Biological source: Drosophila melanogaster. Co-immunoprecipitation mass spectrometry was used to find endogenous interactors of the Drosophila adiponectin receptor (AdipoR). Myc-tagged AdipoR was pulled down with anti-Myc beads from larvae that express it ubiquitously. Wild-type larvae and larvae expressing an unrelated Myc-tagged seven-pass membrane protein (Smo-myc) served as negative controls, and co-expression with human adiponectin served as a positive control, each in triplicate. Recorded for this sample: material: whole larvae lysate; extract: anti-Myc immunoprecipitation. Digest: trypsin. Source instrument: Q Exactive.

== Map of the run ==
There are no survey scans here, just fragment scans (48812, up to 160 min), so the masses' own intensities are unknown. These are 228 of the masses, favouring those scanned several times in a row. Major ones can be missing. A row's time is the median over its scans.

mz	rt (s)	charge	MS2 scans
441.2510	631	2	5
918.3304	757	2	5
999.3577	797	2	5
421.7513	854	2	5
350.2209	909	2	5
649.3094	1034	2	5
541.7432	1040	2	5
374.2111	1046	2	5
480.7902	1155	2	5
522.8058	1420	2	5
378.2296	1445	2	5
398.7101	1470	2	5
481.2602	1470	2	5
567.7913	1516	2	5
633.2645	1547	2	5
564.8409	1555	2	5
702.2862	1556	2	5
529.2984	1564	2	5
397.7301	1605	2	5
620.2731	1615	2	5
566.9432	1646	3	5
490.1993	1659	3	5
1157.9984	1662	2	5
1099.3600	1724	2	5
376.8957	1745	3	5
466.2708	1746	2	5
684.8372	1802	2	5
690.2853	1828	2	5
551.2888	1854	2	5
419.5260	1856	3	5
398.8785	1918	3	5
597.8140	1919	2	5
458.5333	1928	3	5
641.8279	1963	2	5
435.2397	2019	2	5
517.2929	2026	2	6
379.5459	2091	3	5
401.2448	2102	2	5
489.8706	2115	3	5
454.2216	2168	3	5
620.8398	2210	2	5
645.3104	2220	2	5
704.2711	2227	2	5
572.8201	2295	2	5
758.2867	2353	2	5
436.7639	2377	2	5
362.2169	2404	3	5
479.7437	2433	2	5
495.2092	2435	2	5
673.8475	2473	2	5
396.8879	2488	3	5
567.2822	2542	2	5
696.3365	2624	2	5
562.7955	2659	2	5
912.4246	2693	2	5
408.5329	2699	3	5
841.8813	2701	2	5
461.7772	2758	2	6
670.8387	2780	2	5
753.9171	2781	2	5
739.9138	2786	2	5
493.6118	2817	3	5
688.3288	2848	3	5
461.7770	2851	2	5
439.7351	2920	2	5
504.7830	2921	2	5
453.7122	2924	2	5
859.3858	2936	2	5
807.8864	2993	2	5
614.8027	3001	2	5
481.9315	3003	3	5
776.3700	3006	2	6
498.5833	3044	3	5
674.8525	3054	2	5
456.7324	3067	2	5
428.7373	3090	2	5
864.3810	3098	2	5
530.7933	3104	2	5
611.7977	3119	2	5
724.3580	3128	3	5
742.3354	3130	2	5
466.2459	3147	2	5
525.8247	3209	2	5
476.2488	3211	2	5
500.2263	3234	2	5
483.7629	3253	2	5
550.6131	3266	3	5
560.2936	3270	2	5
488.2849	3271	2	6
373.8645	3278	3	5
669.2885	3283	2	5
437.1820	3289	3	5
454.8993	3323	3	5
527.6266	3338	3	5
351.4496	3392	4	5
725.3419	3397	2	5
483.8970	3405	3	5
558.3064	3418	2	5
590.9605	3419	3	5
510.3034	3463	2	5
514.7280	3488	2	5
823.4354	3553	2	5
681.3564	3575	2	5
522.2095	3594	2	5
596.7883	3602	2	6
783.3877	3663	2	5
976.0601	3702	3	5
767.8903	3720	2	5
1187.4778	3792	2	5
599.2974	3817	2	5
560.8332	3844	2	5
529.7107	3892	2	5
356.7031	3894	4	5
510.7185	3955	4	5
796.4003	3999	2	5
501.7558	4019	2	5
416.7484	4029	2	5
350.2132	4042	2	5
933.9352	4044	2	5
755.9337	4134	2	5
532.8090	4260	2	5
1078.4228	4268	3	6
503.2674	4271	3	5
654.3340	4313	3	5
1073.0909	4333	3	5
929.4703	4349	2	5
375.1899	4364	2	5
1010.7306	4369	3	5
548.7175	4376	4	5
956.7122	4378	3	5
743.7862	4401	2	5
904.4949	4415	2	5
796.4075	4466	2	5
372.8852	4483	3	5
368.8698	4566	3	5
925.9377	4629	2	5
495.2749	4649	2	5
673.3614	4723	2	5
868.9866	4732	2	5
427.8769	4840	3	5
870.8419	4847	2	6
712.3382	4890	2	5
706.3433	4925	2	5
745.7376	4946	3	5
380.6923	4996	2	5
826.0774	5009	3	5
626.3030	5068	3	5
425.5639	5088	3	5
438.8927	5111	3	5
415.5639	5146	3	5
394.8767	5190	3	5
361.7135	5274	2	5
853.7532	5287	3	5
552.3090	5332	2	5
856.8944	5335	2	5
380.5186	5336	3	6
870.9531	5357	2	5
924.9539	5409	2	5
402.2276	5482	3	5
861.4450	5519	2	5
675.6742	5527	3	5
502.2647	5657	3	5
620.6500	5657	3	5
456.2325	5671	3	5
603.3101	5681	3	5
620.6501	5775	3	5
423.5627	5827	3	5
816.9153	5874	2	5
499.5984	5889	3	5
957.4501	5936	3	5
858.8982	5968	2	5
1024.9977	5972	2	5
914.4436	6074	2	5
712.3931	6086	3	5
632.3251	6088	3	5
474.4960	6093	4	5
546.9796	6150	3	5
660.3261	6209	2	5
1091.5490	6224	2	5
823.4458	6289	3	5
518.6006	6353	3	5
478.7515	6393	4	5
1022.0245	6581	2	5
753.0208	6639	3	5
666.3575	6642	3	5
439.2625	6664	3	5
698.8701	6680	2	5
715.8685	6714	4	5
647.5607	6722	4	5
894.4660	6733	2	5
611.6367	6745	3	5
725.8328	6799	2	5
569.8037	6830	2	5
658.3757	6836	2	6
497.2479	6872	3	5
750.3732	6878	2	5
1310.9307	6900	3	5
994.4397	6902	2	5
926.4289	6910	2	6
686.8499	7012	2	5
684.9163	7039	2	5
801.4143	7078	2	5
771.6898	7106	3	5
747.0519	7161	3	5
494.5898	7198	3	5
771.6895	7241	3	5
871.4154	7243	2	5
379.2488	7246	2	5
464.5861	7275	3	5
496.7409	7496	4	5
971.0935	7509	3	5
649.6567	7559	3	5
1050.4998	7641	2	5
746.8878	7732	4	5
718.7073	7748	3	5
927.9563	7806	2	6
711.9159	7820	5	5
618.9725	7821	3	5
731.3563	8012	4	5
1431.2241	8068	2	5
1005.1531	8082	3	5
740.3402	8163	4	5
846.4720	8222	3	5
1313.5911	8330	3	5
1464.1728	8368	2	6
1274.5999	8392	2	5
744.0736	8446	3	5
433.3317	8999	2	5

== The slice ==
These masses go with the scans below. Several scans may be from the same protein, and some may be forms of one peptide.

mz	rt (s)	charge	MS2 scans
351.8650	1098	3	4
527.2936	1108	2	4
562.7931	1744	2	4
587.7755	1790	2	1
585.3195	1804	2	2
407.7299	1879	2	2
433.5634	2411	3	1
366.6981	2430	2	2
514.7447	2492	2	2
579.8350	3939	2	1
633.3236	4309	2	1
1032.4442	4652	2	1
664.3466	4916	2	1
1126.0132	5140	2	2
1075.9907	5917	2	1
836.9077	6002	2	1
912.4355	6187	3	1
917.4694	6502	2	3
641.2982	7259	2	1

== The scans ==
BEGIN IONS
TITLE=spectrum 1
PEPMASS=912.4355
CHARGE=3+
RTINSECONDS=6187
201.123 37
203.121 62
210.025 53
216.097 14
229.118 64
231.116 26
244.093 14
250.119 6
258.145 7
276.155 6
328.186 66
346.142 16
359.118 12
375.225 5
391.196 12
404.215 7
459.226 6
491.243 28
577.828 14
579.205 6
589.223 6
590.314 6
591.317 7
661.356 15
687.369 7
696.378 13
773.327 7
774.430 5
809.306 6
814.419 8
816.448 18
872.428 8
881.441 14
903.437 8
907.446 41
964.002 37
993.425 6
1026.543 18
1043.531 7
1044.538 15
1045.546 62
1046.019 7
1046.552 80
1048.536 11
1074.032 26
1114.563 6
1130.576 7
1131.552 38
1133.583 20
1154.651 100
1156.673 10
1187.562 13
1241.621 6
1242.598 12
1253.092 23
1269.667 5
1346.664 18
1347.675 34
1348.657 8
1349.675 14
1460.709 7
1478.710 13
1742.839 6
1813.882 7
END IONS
Top hit: VMDQDGYIADETQDPQLGREVVEK
Estimated confidence: very high
Peak identities: 276.155 y(2), 375.225 y(3), 816.448 y(7), 1154.651 y(10), 577.828 y(10)(2+), 1269.667 y(11), 814.419 y(14)(2+), 1742.839 y(15), 1813.882 y(16), 907.446 y(16)(2+), 964.002 y(17)(2+), 1074.032 y(19)(2+), 1131.552 y(20)(2+), 1253.092 y(22)(2+), 231.116 b(2), 346.142 b(3), 589.223 b(5), 809.306 b(7), 993.425 b(9), 258.145 y(2)-18, 203.121 a(2), 328.186 EVV internal, 359.118 DQD internal

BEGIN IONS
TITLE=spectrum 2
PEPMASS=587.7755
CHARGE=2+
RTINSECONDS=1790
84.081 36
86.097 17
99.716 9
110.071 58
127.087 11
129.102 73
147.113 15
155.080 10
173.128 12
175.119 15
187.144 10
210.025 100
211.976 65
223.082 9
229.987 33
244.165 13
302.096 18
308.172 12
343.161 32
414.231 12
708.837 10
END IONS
Top hit: unknown

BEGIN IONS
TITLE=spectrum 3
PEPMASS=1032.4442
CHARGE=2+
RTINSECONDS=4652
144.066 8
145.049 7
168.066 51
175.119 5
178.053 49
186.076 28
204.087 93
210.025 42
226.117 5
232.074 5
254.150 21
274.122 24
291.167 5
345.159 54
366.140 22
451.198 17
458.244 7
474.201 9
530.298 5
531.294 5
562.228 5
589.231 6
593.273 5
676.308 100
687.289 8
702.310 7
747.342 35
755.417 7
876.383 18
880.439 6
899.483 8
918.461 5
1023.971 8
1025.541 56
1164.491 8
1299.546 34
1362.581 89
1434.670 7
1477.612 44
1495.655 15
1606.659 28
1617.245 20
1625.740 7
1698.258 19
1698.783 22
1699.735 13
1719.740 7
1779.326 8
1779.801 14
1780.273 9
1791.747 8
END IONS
Top hit: LC[+57.0215]ALEDPTC[+57.0215]QEAPQC[+57.0215]SGK
Estimated confidence: very high
Peak identities: 291.167 y(3), 451.198 y(4), 676.308 y(6), 747.342 y(7), 876.383 y(8), 1164.491 y(10), 1362.581 y(12), 1477.612 y(13), 1606.659 y(14), 1719.740 y(15), 274.122 b(2), 345.159 b(3), 458.244 b(4), 702.310 b(6), 562.228 y(5)-17, 1299.546 b(11)-18, 226.117 PQ internal, 232.074 C[+57.0215]A internal, 474.201 C[+57.0215]ALE internal

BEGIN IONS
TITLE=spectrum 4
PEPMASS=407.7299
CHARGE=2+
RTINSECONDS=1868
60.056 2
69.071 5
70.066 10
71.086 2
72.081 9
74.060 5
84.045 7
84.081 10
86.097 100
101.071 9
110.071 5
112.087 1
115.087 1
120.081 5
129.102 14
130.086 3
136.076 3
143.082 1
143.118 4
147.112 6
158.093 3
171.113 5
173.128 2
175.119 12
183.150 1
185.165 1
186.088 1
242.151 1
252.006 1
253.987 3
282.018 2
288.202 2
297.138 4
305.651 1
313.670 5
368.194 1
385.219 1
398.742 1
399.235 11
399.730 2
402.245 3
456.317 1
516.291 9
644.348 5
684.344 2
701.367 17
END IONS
Top hit: IGQNNLR
Estimated confidence: very high
Peak identities: 175.119 y(1), 288.202 y(2), 402.245 y(3), 516.291 y(4), 644.348 y(5), 701.367 y(6), 171.113 b(2), 158.093 y(1)-17, 385.219 y(3)-17, 684.344 y(6)-17, 143.118 a(2), 186.088 GQ internal, 84.045 imm. Q-17, 86.097 imm. L/I, 101.071 imm. Q, 112.087 imm. R-17

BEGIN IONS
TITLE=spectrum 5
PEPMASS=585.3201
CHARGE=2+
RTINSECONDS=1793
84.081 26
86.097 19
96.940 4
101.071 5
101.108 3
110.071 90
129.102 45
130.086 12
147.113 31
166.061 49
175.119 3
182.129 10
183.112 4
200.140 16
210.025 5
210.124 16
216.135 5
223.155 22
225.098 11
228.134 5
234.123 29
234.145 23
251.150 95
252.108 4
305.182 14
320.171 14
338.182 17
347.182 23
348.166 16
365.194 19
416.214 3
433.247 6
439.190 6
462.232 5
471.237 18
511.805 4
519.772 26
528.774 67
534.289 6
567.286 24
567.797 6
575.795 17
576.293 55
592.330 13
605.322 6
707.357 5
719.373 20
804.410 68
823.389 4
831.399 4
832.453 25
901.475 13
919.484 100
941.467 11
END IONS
Top hit: IHSINATQASK
Estimated confidence: very high
Peak identities: 147.113 y(1), 234.145 y(2), 305.182 y(3), 534.289 y(5), 605.322 y(6), 719.373 y(7), 832.453 y(8), 919.484 y(9), 528.774 y(10)(2+), 251.150 b(2), 338.182 b(3), 129.102 y(1)-18, 130.086 y(1)-17, 216.135 y(2)-18, 416.214 y(4)-17, 901.475 y(9)-18, 519.772 y(10)-18(2+), 320.171 b(3)-18, 223.155 a(2), 225.098 HS internal, 84.081 imm. K-17, 86.097 imm. L/I, 101.071 imm. Q, 101.108 imm. K, 110.071 imm. H
Probable second peptide in the scan: QVHPDTGISSK [z=2] - 228.134 b(2), 365.194 b(3), 592.330 y(6), 707.357 y(7), 804.410 y(8), 941.467 y(9)

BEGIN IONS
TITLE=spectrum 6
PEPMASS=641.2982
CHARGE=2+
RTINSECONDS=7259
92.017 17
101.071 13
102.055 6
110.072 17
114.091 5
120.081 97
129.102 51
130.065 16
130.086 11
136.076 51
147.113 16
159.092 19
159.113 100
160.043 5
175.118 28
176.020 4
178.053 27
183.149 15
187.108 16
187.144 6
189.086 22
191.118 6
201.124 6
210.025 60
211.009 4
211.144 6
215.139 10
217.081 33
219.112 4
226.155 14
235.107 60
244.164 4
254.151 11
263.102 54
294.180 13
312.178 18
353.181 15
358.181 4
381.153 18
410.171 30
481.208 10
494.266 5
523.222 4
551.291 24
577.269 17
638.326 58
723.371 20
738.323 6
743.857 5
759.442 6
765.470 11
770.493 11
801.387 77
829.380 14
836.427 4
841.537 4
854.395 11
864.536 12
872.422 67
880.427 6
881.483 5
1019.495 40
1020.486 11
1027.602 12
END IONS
Top hit: DFFAYSGGVYR
Estimated confidence: very high
Peak identities: 175.118 y(1), 494.266 y(4), 551.291 y(5), 638.326 y(6), 801.387 y(7), 872.422 y(8), 1019.495 y(9), 263.102 b(2), 410.171 b(3), 481.208 b(4), 235.107 a(2), 191.118 FA-28 internal, 219.112 FA internal, 120.081 imm. F, 136.076 imm. Y

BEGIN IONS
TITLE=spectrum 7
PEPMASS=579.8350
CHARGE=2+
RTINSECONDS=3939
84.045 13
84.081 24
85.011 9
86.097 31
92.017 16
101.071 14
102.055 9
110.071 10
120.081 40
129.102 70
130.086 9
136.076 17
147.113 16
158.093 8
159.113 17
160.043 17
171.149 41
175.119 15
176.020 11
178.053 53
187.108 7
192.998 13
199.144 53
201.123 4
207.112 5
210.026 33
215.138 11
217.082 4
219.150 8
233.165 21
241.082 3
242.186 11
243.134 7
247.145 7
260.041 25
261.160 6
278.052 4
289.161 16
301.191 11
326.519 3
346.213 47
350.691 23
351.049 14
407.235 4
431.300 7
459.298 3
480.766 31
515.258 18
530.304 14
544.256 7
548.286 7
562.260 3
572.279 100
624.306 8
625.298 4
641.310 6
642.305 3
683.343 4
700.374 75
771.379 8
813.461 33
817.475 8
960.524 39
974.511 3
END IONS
Top hit: VVFIKGPENR
Estimated confidence: very high
Peak identities: 175.119 y(1), 289.161 y(2), 515.258 y(4), 572.279 y(5), 700.374 y(6), 350.691 y(6)(2+), 813.461 y(7), 407.235 y(7)(2+), 960.524 y(8), 480.766 y(8)(2+), 530.304 y(9)(2+), 199.144 b(2), 346.213 b(3), 459.298 b(4), 158.093 y(1)-17, 683.343 y(6)-17, 171.149 a(2), 431.300 a(4), 219.150 VF-28 internal, 233.165 FI-28 internal, 242.186 IK internal, 247.145 VF internal, 261.160 FI internal, 84.045 imm. E-18, 84.081 imm. K-17, 86.097 imm. L/I, 102.055 imm. E, 120.081 imm. F

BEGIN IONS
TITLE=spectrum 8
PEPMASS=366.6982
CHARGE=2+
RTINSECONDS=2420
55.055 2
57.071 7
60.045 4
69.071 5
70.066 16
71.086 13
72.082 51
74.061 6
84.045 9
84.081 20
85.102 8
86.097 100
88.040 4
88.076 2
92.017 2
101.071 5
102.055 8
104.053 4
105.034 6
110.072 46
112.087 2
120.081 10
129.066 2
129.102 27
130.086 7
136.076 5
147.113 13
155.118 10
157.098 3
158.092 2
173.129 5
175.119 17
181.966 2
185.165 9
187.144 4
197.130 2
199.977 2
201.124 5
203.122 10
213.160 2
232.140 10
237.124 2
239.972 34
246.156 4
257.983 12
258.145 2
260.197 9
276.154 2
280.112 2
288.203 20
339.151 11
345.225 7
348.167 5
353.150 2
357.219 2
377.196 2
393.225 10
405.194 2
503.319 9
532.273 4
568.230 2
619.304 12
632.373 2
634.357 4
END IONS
Top hit: LSANEAK
Estimated confidence: low
Peak identities: 147.113 y(1), 532.273 y(5), 619.304 y(6), 201.124 b(2), 129.102 y(1)-18, 130.086 y(1)-17, 173.129 a(2), 60.045 imm. S, 84.045 imm. E-18, 84.081 imm. K-17, 86.097 imm. L/I, 102.055 imm. E

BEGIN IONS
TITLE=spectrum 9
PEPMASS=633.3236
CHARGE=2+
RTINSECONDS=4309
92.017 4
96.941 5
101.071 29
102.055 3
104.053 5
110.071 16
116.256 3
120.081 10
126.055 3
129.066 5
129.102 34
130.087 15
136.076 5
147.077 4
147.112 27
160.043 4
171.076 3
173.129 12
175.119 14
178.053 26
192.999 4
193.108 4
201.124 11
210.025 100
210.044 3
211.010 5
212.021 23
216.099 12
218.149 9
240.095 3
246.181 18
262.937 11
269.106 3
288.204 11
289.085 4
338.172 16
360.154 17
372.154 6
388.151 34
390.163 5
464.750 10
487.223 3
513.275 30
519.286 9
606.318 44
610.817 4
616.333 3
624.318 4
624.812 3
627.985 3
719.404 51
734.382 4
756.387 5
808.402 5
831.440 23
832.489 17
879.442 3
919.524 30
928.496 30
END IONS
Top hit: unknown

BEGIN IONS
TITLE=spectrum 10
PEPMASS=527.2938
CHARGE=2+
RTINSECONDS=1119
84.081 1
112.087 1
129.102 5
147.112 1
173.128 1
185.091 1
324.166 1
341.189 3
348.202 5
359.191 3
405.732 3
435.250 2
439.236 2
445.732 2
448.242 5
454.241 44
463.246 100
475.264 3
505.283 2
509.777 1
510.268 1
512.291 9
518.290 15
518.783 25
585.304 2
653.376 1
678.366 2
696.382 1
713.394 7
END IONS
Top hit: SPRPTRPDK
Estimated confidence: high
Peak identities: 147.112 y(1), 359.191 y(3), 713.394 y(6), 435.250 y(7)(2+), 185.091 b(2), 341.189 b(3), 348.202 b(6)(2+), 454.241 b(8)(2+), 129.102 y(1)-18, 475.264 y(8)-17(2+), 324.166 b(3)-17, 678.366 b(6)-17, 445.732 b(8)-17(2+), 518.290 parent-18(2+), 518.783 parent-17(2+), 84.081 imm. K-17, 112.087 imm. R-17

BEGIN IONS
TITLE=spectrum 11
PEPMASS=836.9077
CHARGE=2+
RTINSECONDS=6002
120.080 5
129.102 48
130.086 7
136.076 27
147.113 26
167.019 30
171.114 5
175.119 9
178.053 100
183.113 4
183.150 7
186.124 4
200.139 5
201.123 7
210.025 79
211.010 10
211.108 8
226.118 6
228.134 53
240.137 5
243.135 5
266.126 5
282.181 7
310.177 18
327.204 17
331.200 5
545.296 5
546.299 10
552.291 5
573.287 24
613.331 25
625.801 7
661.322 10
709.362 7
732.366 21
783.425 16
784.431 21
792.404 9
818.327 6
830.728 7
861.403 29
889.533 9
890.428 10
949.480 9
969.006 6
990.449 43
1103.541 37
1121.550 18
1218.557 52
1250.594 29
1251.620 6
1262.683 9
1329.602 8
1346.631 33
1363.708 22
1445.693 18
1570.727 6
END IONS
Top hit: INVQDLEEADATAQR
Estimated confidence: very high
Peak identities: 175.119 y(1), 546.299 y(5), 661.322 y(6), 732.366 y(7), 861.403 y(8), 990.449 y(9), 1103.541 y(10), 1218.557 y(11), 1346.631 y(12), 1445.693 y(13), 228.134 b(2), 327.204 b(3), 1329.602 y(12)-17, 211.108 b(2)-17, 310.177 b(3)-17, 200.139 a(2)

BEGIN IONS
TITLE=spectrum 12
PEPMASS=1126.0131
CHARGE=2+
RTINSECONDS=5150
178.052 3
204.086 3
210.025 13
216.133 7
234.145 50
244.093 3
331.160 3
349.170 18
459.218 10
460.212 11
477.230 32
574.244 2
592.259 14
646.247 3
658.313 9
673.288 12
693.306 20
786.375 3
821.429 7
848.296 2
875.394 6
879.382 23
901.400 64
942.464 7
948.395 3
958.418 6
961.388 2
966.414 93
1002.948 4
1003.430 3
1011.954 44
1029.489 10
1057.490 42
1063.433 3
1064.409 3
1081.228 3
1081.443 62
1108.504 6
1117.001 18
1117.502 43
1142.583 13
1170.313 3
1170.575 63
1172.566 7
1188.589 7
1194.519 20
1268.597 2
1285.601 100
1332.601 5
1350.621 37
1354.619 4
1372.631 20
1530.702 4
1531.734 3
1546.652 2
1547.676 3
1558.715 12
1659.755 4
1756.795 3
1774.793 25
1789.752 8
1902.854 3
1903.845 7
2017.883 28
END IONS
Top hit: no reliable match

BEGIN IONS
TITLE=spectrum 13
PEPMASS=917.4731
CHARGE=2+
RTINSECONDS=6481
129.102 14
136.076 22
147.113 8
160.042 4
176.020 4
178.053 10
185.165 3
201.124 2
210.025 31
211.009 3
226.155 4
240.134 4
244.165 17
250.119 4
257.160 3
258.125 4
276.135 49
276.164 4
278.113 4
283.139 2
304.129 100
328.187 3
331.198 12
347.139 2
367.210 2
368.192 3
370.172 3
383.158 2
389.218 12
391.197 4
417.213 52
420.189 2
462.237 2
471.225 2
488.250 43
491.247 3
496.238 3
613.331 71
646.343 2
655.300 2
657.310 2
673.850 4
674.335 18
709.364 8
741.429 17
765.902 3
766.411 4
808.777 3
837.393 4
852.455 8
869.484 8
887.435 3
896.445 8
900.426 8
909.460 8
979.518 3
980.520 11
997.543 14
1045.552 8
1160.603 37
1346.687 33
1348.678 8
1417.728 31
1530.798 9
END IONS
Top hit: unassigned

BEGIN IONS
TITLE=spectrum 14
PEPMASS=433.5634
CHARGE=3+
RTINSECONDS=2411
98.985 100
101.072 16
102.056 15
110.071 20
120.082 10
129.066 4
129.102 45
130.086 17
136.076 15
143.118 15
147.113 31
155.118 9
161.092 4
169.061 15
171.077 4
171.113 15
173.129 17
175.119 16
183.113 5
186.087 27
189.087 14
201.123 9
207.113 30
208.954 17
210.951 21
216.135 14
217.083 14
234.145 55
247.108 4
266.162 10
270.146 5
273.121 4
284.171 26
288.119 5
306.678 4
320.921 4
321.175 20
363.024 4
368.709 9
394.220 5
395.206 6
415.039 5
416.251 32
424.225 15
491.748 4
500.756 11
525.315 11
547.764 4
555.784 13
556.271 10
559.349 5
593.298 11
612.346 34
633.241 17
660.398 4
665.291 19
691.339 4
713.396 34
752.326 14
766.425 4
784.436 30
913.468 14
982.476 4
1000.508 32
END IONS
Top hit: LGQSEATSLQHK
Estimated confidence: very high
Peak identities: 147.113 y(1), 284.171 y(2), 525.315 y(4), 612.346 y(5), 306.678 y(5)(2+), 713.396 y(6), 784.436 y(7), 913.468 y(8), 1000.508 y(9), 500.756 y(9)(2+), 593.298 y(11)(2+), 171.113 b(2), 129.102 y(1)-18, 130.086 y(1)-17, 266.162 y(2)-18, 394.220 y(3)-18, 395.206 y(3)-17, 766.425 y(7)-18, 491.748 y(9)-18(2+), 555.784 y(10)-18(2+), 556.271 y(10)-17(2+), 143.118 a(2), 273.121 GQS internal, 288.119 SEA internal, 101.072 imm. Q, 102.056 imm. E, 110.071 imm. H

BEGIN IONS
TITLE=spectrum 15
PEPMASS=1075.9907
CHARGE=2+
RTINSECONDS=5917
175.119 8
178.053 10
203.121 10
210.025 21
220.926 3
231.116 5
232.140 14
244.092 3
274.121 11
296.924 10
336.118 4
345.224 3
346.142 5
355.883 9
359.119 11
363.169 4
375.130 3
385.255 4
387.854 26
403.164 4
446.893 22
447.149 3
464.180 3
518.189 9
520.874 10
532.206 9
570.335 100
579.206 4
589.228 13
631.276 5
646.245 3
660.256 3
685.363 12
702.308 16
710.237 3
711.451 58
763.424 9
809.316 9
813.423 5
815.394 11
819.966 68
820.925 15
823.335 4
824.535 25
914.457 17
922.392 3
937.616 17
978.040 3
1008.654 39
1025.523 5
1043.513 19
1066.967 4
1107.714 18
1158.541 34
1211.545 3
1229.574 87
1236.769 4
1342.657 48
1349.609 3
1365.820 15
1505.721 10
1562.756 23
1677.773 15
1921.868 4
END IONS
Compared with scan 1, the neutral mass is about 584.32 Da lighter. Shared peaks include that scan's b(2), b(3), b(5) and b(7). Moved by the same mass: scan 1's y(10) to 570.335 (y(5) here), y(11) to 685.363 (y(6) here), y(15) to 1158.541 (y(10) here), y(16) to 1229.574 (y(11) here).
Top hit: VMDQDGYIADETQDPQLGR
Estimated confidence: very high
Peak identities: 175.119 y(1), 232.140 y(2), 345.224 y(3), 570.335 y(5), 685.363 y(6), 813.423 y(7), 914.457 y(8), 1043.513 y(9), 1158.541 y(10), 1229.574 y(11), 1342.657 y(12), 1505.721 y(13), 1562.756 y(14), 1677.773 y(15), 231.116 b(2), 346.142 b(3), 589.228 b(5), 646.245 b(6), 809.316 b(7), 922.392 b(8), 1211.545 y(11)-18, 203.121 a(2), 1066.967 parent-18(2+), 244.092 DQ internal, 336.118 DGY internal, 359.119 DQD internal, 375.130 MDQ internal, 464.180 QDGY internal

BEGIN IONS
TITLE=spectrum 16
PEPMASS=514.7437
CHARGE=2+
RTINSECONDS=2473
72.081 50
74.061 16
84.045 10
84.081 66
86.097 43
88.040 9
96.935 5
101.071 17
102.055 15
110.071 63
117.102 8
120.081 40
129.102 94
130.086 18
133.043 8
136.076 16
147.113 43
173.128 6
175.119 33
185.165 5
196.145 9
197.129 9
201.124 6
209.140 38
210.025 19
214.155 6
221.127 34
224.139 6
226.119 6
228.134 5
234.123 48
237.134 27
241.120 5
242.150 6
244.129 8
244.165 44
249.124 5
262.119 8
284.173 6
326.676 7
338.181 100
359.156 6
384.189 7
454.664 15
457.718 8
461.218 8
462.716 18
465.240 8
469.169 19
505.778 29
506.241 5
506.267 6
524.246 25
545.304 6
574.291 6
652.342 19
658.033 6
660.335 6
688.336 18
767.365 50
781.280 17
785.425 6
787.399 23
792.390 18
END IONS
Top hit: NFDKADYR
Estimated confidence: very high
Peak identities: 175.119 y(1), 338.181 y(2), 524.246 y(4), 652.342 y(5), 326.676 y(5)(2+), 767.365 y(6), 384.189 y(6)(2+), 457.718 y(7)(2+), 262.119 b(2), 506.241 y(4)-18, 234.123 a(2), 84.081 imm. K-17, 88.040 imm. D, 120.081 imm. F, 136.076 imm. Y

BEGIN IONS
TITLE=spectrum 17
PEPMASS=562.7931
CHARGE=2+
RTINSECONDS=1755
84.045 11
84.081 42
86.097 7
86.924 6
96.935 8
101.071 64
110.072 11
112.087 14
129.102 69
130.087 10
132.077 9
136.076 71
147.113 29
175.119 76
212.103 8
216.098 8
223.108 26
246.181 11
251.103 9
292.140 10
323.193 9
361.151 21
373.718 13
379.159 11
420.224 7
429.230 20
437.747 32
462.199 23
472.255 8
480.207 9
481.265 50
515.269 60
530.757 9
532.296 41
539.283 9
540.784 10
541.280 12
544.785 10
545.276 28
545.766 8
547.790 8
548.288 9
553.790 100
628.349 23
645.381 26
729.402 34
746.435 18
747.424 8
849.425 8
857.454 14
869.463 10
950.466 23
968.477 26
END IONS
Top hit: YSQTIGGSRR
Estimated confidence: very high
Peak identities: 175.119 y(1), 532.296 y(5), 645.381 y(6), 323.193 y(6)(2+), 746.435 y(7), 373.718 y(7)(2+), 437.747 y(8)(2+), 481.265 y(9)(2+), 251.103 b(2), 379.159 b(3), 480.207 b(4), 950.466 b(9), 515.269 y(5)-17, 628.349 y(6)-17, 729.402 y(7)-17, 857.454 y(8)-17, 429.230 y(8)-17(2+), 472.255 y(9)-18(2+), 361.151 b(3)-18, 462.199 b(4)-18, 223.108 a(2), 553.790 parent-18(2+), 216.098 SQ internal, 84.045 imm. Q-17, 86.097 imm. L/I, 101.071 imm. Q, 112.087 imm. R-17, 136.076 imm. Y

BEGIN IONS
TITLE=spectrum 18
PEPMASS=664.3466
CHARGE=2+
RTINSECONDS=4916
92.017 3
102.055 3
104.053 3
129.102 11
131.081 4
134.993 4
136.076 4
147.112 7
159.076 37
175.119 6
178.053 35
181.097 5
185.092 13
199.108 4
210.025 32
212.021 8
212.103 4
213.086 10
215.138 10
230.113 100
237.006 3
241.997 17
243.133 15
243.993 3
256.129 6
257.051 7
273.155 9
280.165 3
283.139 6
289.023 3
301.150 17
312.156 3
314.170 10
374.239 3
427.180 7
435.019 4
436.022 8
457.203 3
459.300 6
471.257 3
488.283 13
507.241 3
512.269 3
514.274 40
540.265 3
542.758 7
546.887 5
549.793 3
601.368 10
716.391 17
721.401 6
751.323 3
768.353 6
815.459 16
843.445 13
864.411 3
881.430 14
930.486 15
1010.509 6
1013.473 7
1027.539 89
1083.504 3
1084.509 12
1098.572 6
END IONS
Top hit: TGAAPDVDINNIK
Estimated confidence: very high
Peak identities: 147.112 y(1), 374.239 y(3), 488.283 y(4), 601.368 y(5), 716.391 y(6), 815.459 y(7), 930.486 y(8), 1027.539 y(9), 514.274 y(9)(2+), 1098.572 y(10), 549.793 y(10)(2+), 159.076 b(2), 230.113 b(3), 301.150 b(4), 129.102 y(1)-18, 471.257 y(4)-17, 1010.509 y(9)-17, 212.103 b(3)-18, 283.139 b(4)-18, 131.081 a(2), 273.155 a(4), 185.092 PD-28 internal, 213.086 PD internal, 312.156 PDV internal, 427.180 PDVD internal, 457.203 DINN internal, 540.265 PDVDI internal
Probable second peptide in the scan: LEAMC[+57.0215]FDGVKR [z=2] - 175.119 y(1), 243.133 b(2), 314.170 b(3), 459.300 y(4), 721.401 y(6), 881.430 y(7), 1083.504 y(9)

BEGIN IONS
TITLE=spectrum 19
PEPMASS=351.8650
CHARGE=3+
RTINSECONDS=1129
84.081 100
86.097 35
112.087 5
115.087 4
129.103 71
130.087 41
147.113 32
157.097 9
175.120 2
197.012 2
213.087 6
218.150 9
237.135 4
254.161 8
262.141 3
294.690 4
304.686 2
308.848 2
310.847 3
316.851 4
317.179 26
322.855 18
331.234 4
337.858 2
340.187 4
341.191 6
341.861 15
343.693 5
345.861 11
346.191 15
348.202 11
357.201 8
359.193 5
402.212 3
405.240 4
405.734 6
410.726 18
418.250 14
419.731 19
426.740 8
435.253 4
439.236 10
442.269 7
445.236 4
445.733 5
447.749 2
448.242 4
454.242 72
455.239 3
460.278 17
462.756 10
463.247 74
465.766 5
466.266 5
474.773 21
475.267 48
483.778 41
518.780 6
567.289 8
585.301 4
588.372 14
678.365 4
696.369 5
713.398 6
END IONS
The same neutral mass as scan 10, at another charge and at about the same time. Shared peaks include scan 10's b(3), b(6)(2+), b(8)(2+), y(1), y(3), y(6) and y(7)(2+).
Top hit: SPRPTRPDK
Estimated confidence: very high
Peak identities: 147.113 y(1), 262.141 y(2), 359.193 y(3), 713.398 y(6), 357.201 y(6)(2+), 435.253 y(7)(2+), 483.778 y(8)(2+), 322.855 y(8)(3+), 341.191 b(3), 348.202 b(6)(2+), 454.242 b(8)(2+), 129.103 y(1)-18, 130.087 y(1)-17, 696.369 y(6)-17, 426.740 y(7)-17(2+), 474.773 y(8)-18(2+), 475.267 y(8)-17(2+), 678.365 b(6)-17, 445.236 b(8)-18(2+), 445.733 b(8)-17(2+), 157.097 a(2), 345.861 parent-18(3+), 346.191 parent-17(3+), 567.289 PTRPD internal, 84.081 imm. K-17, 112.087 imm. R-17

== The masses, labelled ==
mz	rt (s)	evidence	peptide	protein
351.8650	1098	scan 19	SPRPTRPDK	RpL15
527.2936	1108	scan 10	SPRPTRPDK	RpL15
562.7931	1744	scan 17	YSQTIGGSRR	RpL15
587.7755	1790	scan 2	unknown	-
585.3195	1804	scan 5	IHSINATQASK	Tkt
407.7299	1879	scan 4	IGQNNLR	Tkt
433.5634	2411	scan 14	LGQSEATSLQHK	Tkt
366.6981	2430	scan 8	LSANEAK (uncertain)	-
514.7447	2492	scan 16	NFDKADYR	Tkt
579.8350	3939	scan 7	VVFIKGPENR	TwdlN
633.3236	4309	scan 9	unknown	-
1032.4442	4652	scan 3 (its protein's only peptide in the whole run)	LC[+57.0215]ALEDPTC[+57.0215]QEAPQC[+57.0215]SGK	pio (rests on one peptide)
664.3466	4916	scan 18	TGAAPDVDINNIK	Tkt
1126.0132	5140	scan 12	unknown	-
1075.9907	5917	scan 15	VMDQDGYIADETQDPQLGR	Bckdha
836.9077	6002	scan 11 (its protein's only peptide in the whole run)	INVQDLEEADATAQR	RecQ4 (rests on one peptide)
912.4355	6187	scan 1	VMDQDGYIADETQDPQLGREVVEK	Bckdha
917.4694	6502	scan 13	unknown	-
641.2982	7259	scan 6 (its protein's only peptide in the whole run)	DFFAYSGGVYR	Swim (rests on one peptide)

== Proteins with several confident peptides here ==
- Scans 1 and 15: 2 peptides of 2-oxoisovalerate dehydrogenase subunit alpha (Bckdha, Q9VHB8). These scans cover residues 73-96 of its 439 residues.
- Scans 4, 5, 14, 16 and 18: 5 peptides of transketolase (Tkt, Q9VHN7). These scans cover residues 23-33, 140-147, 186-197, 294-306 and 332-338 of its 626 residues.
- Scans 10, 17 and 19: 2 peptides of Large ribosomal subunit protein eL15 (RpL15, O17445). These scans cover residues 39-47 and 180-189 of its 204 residues.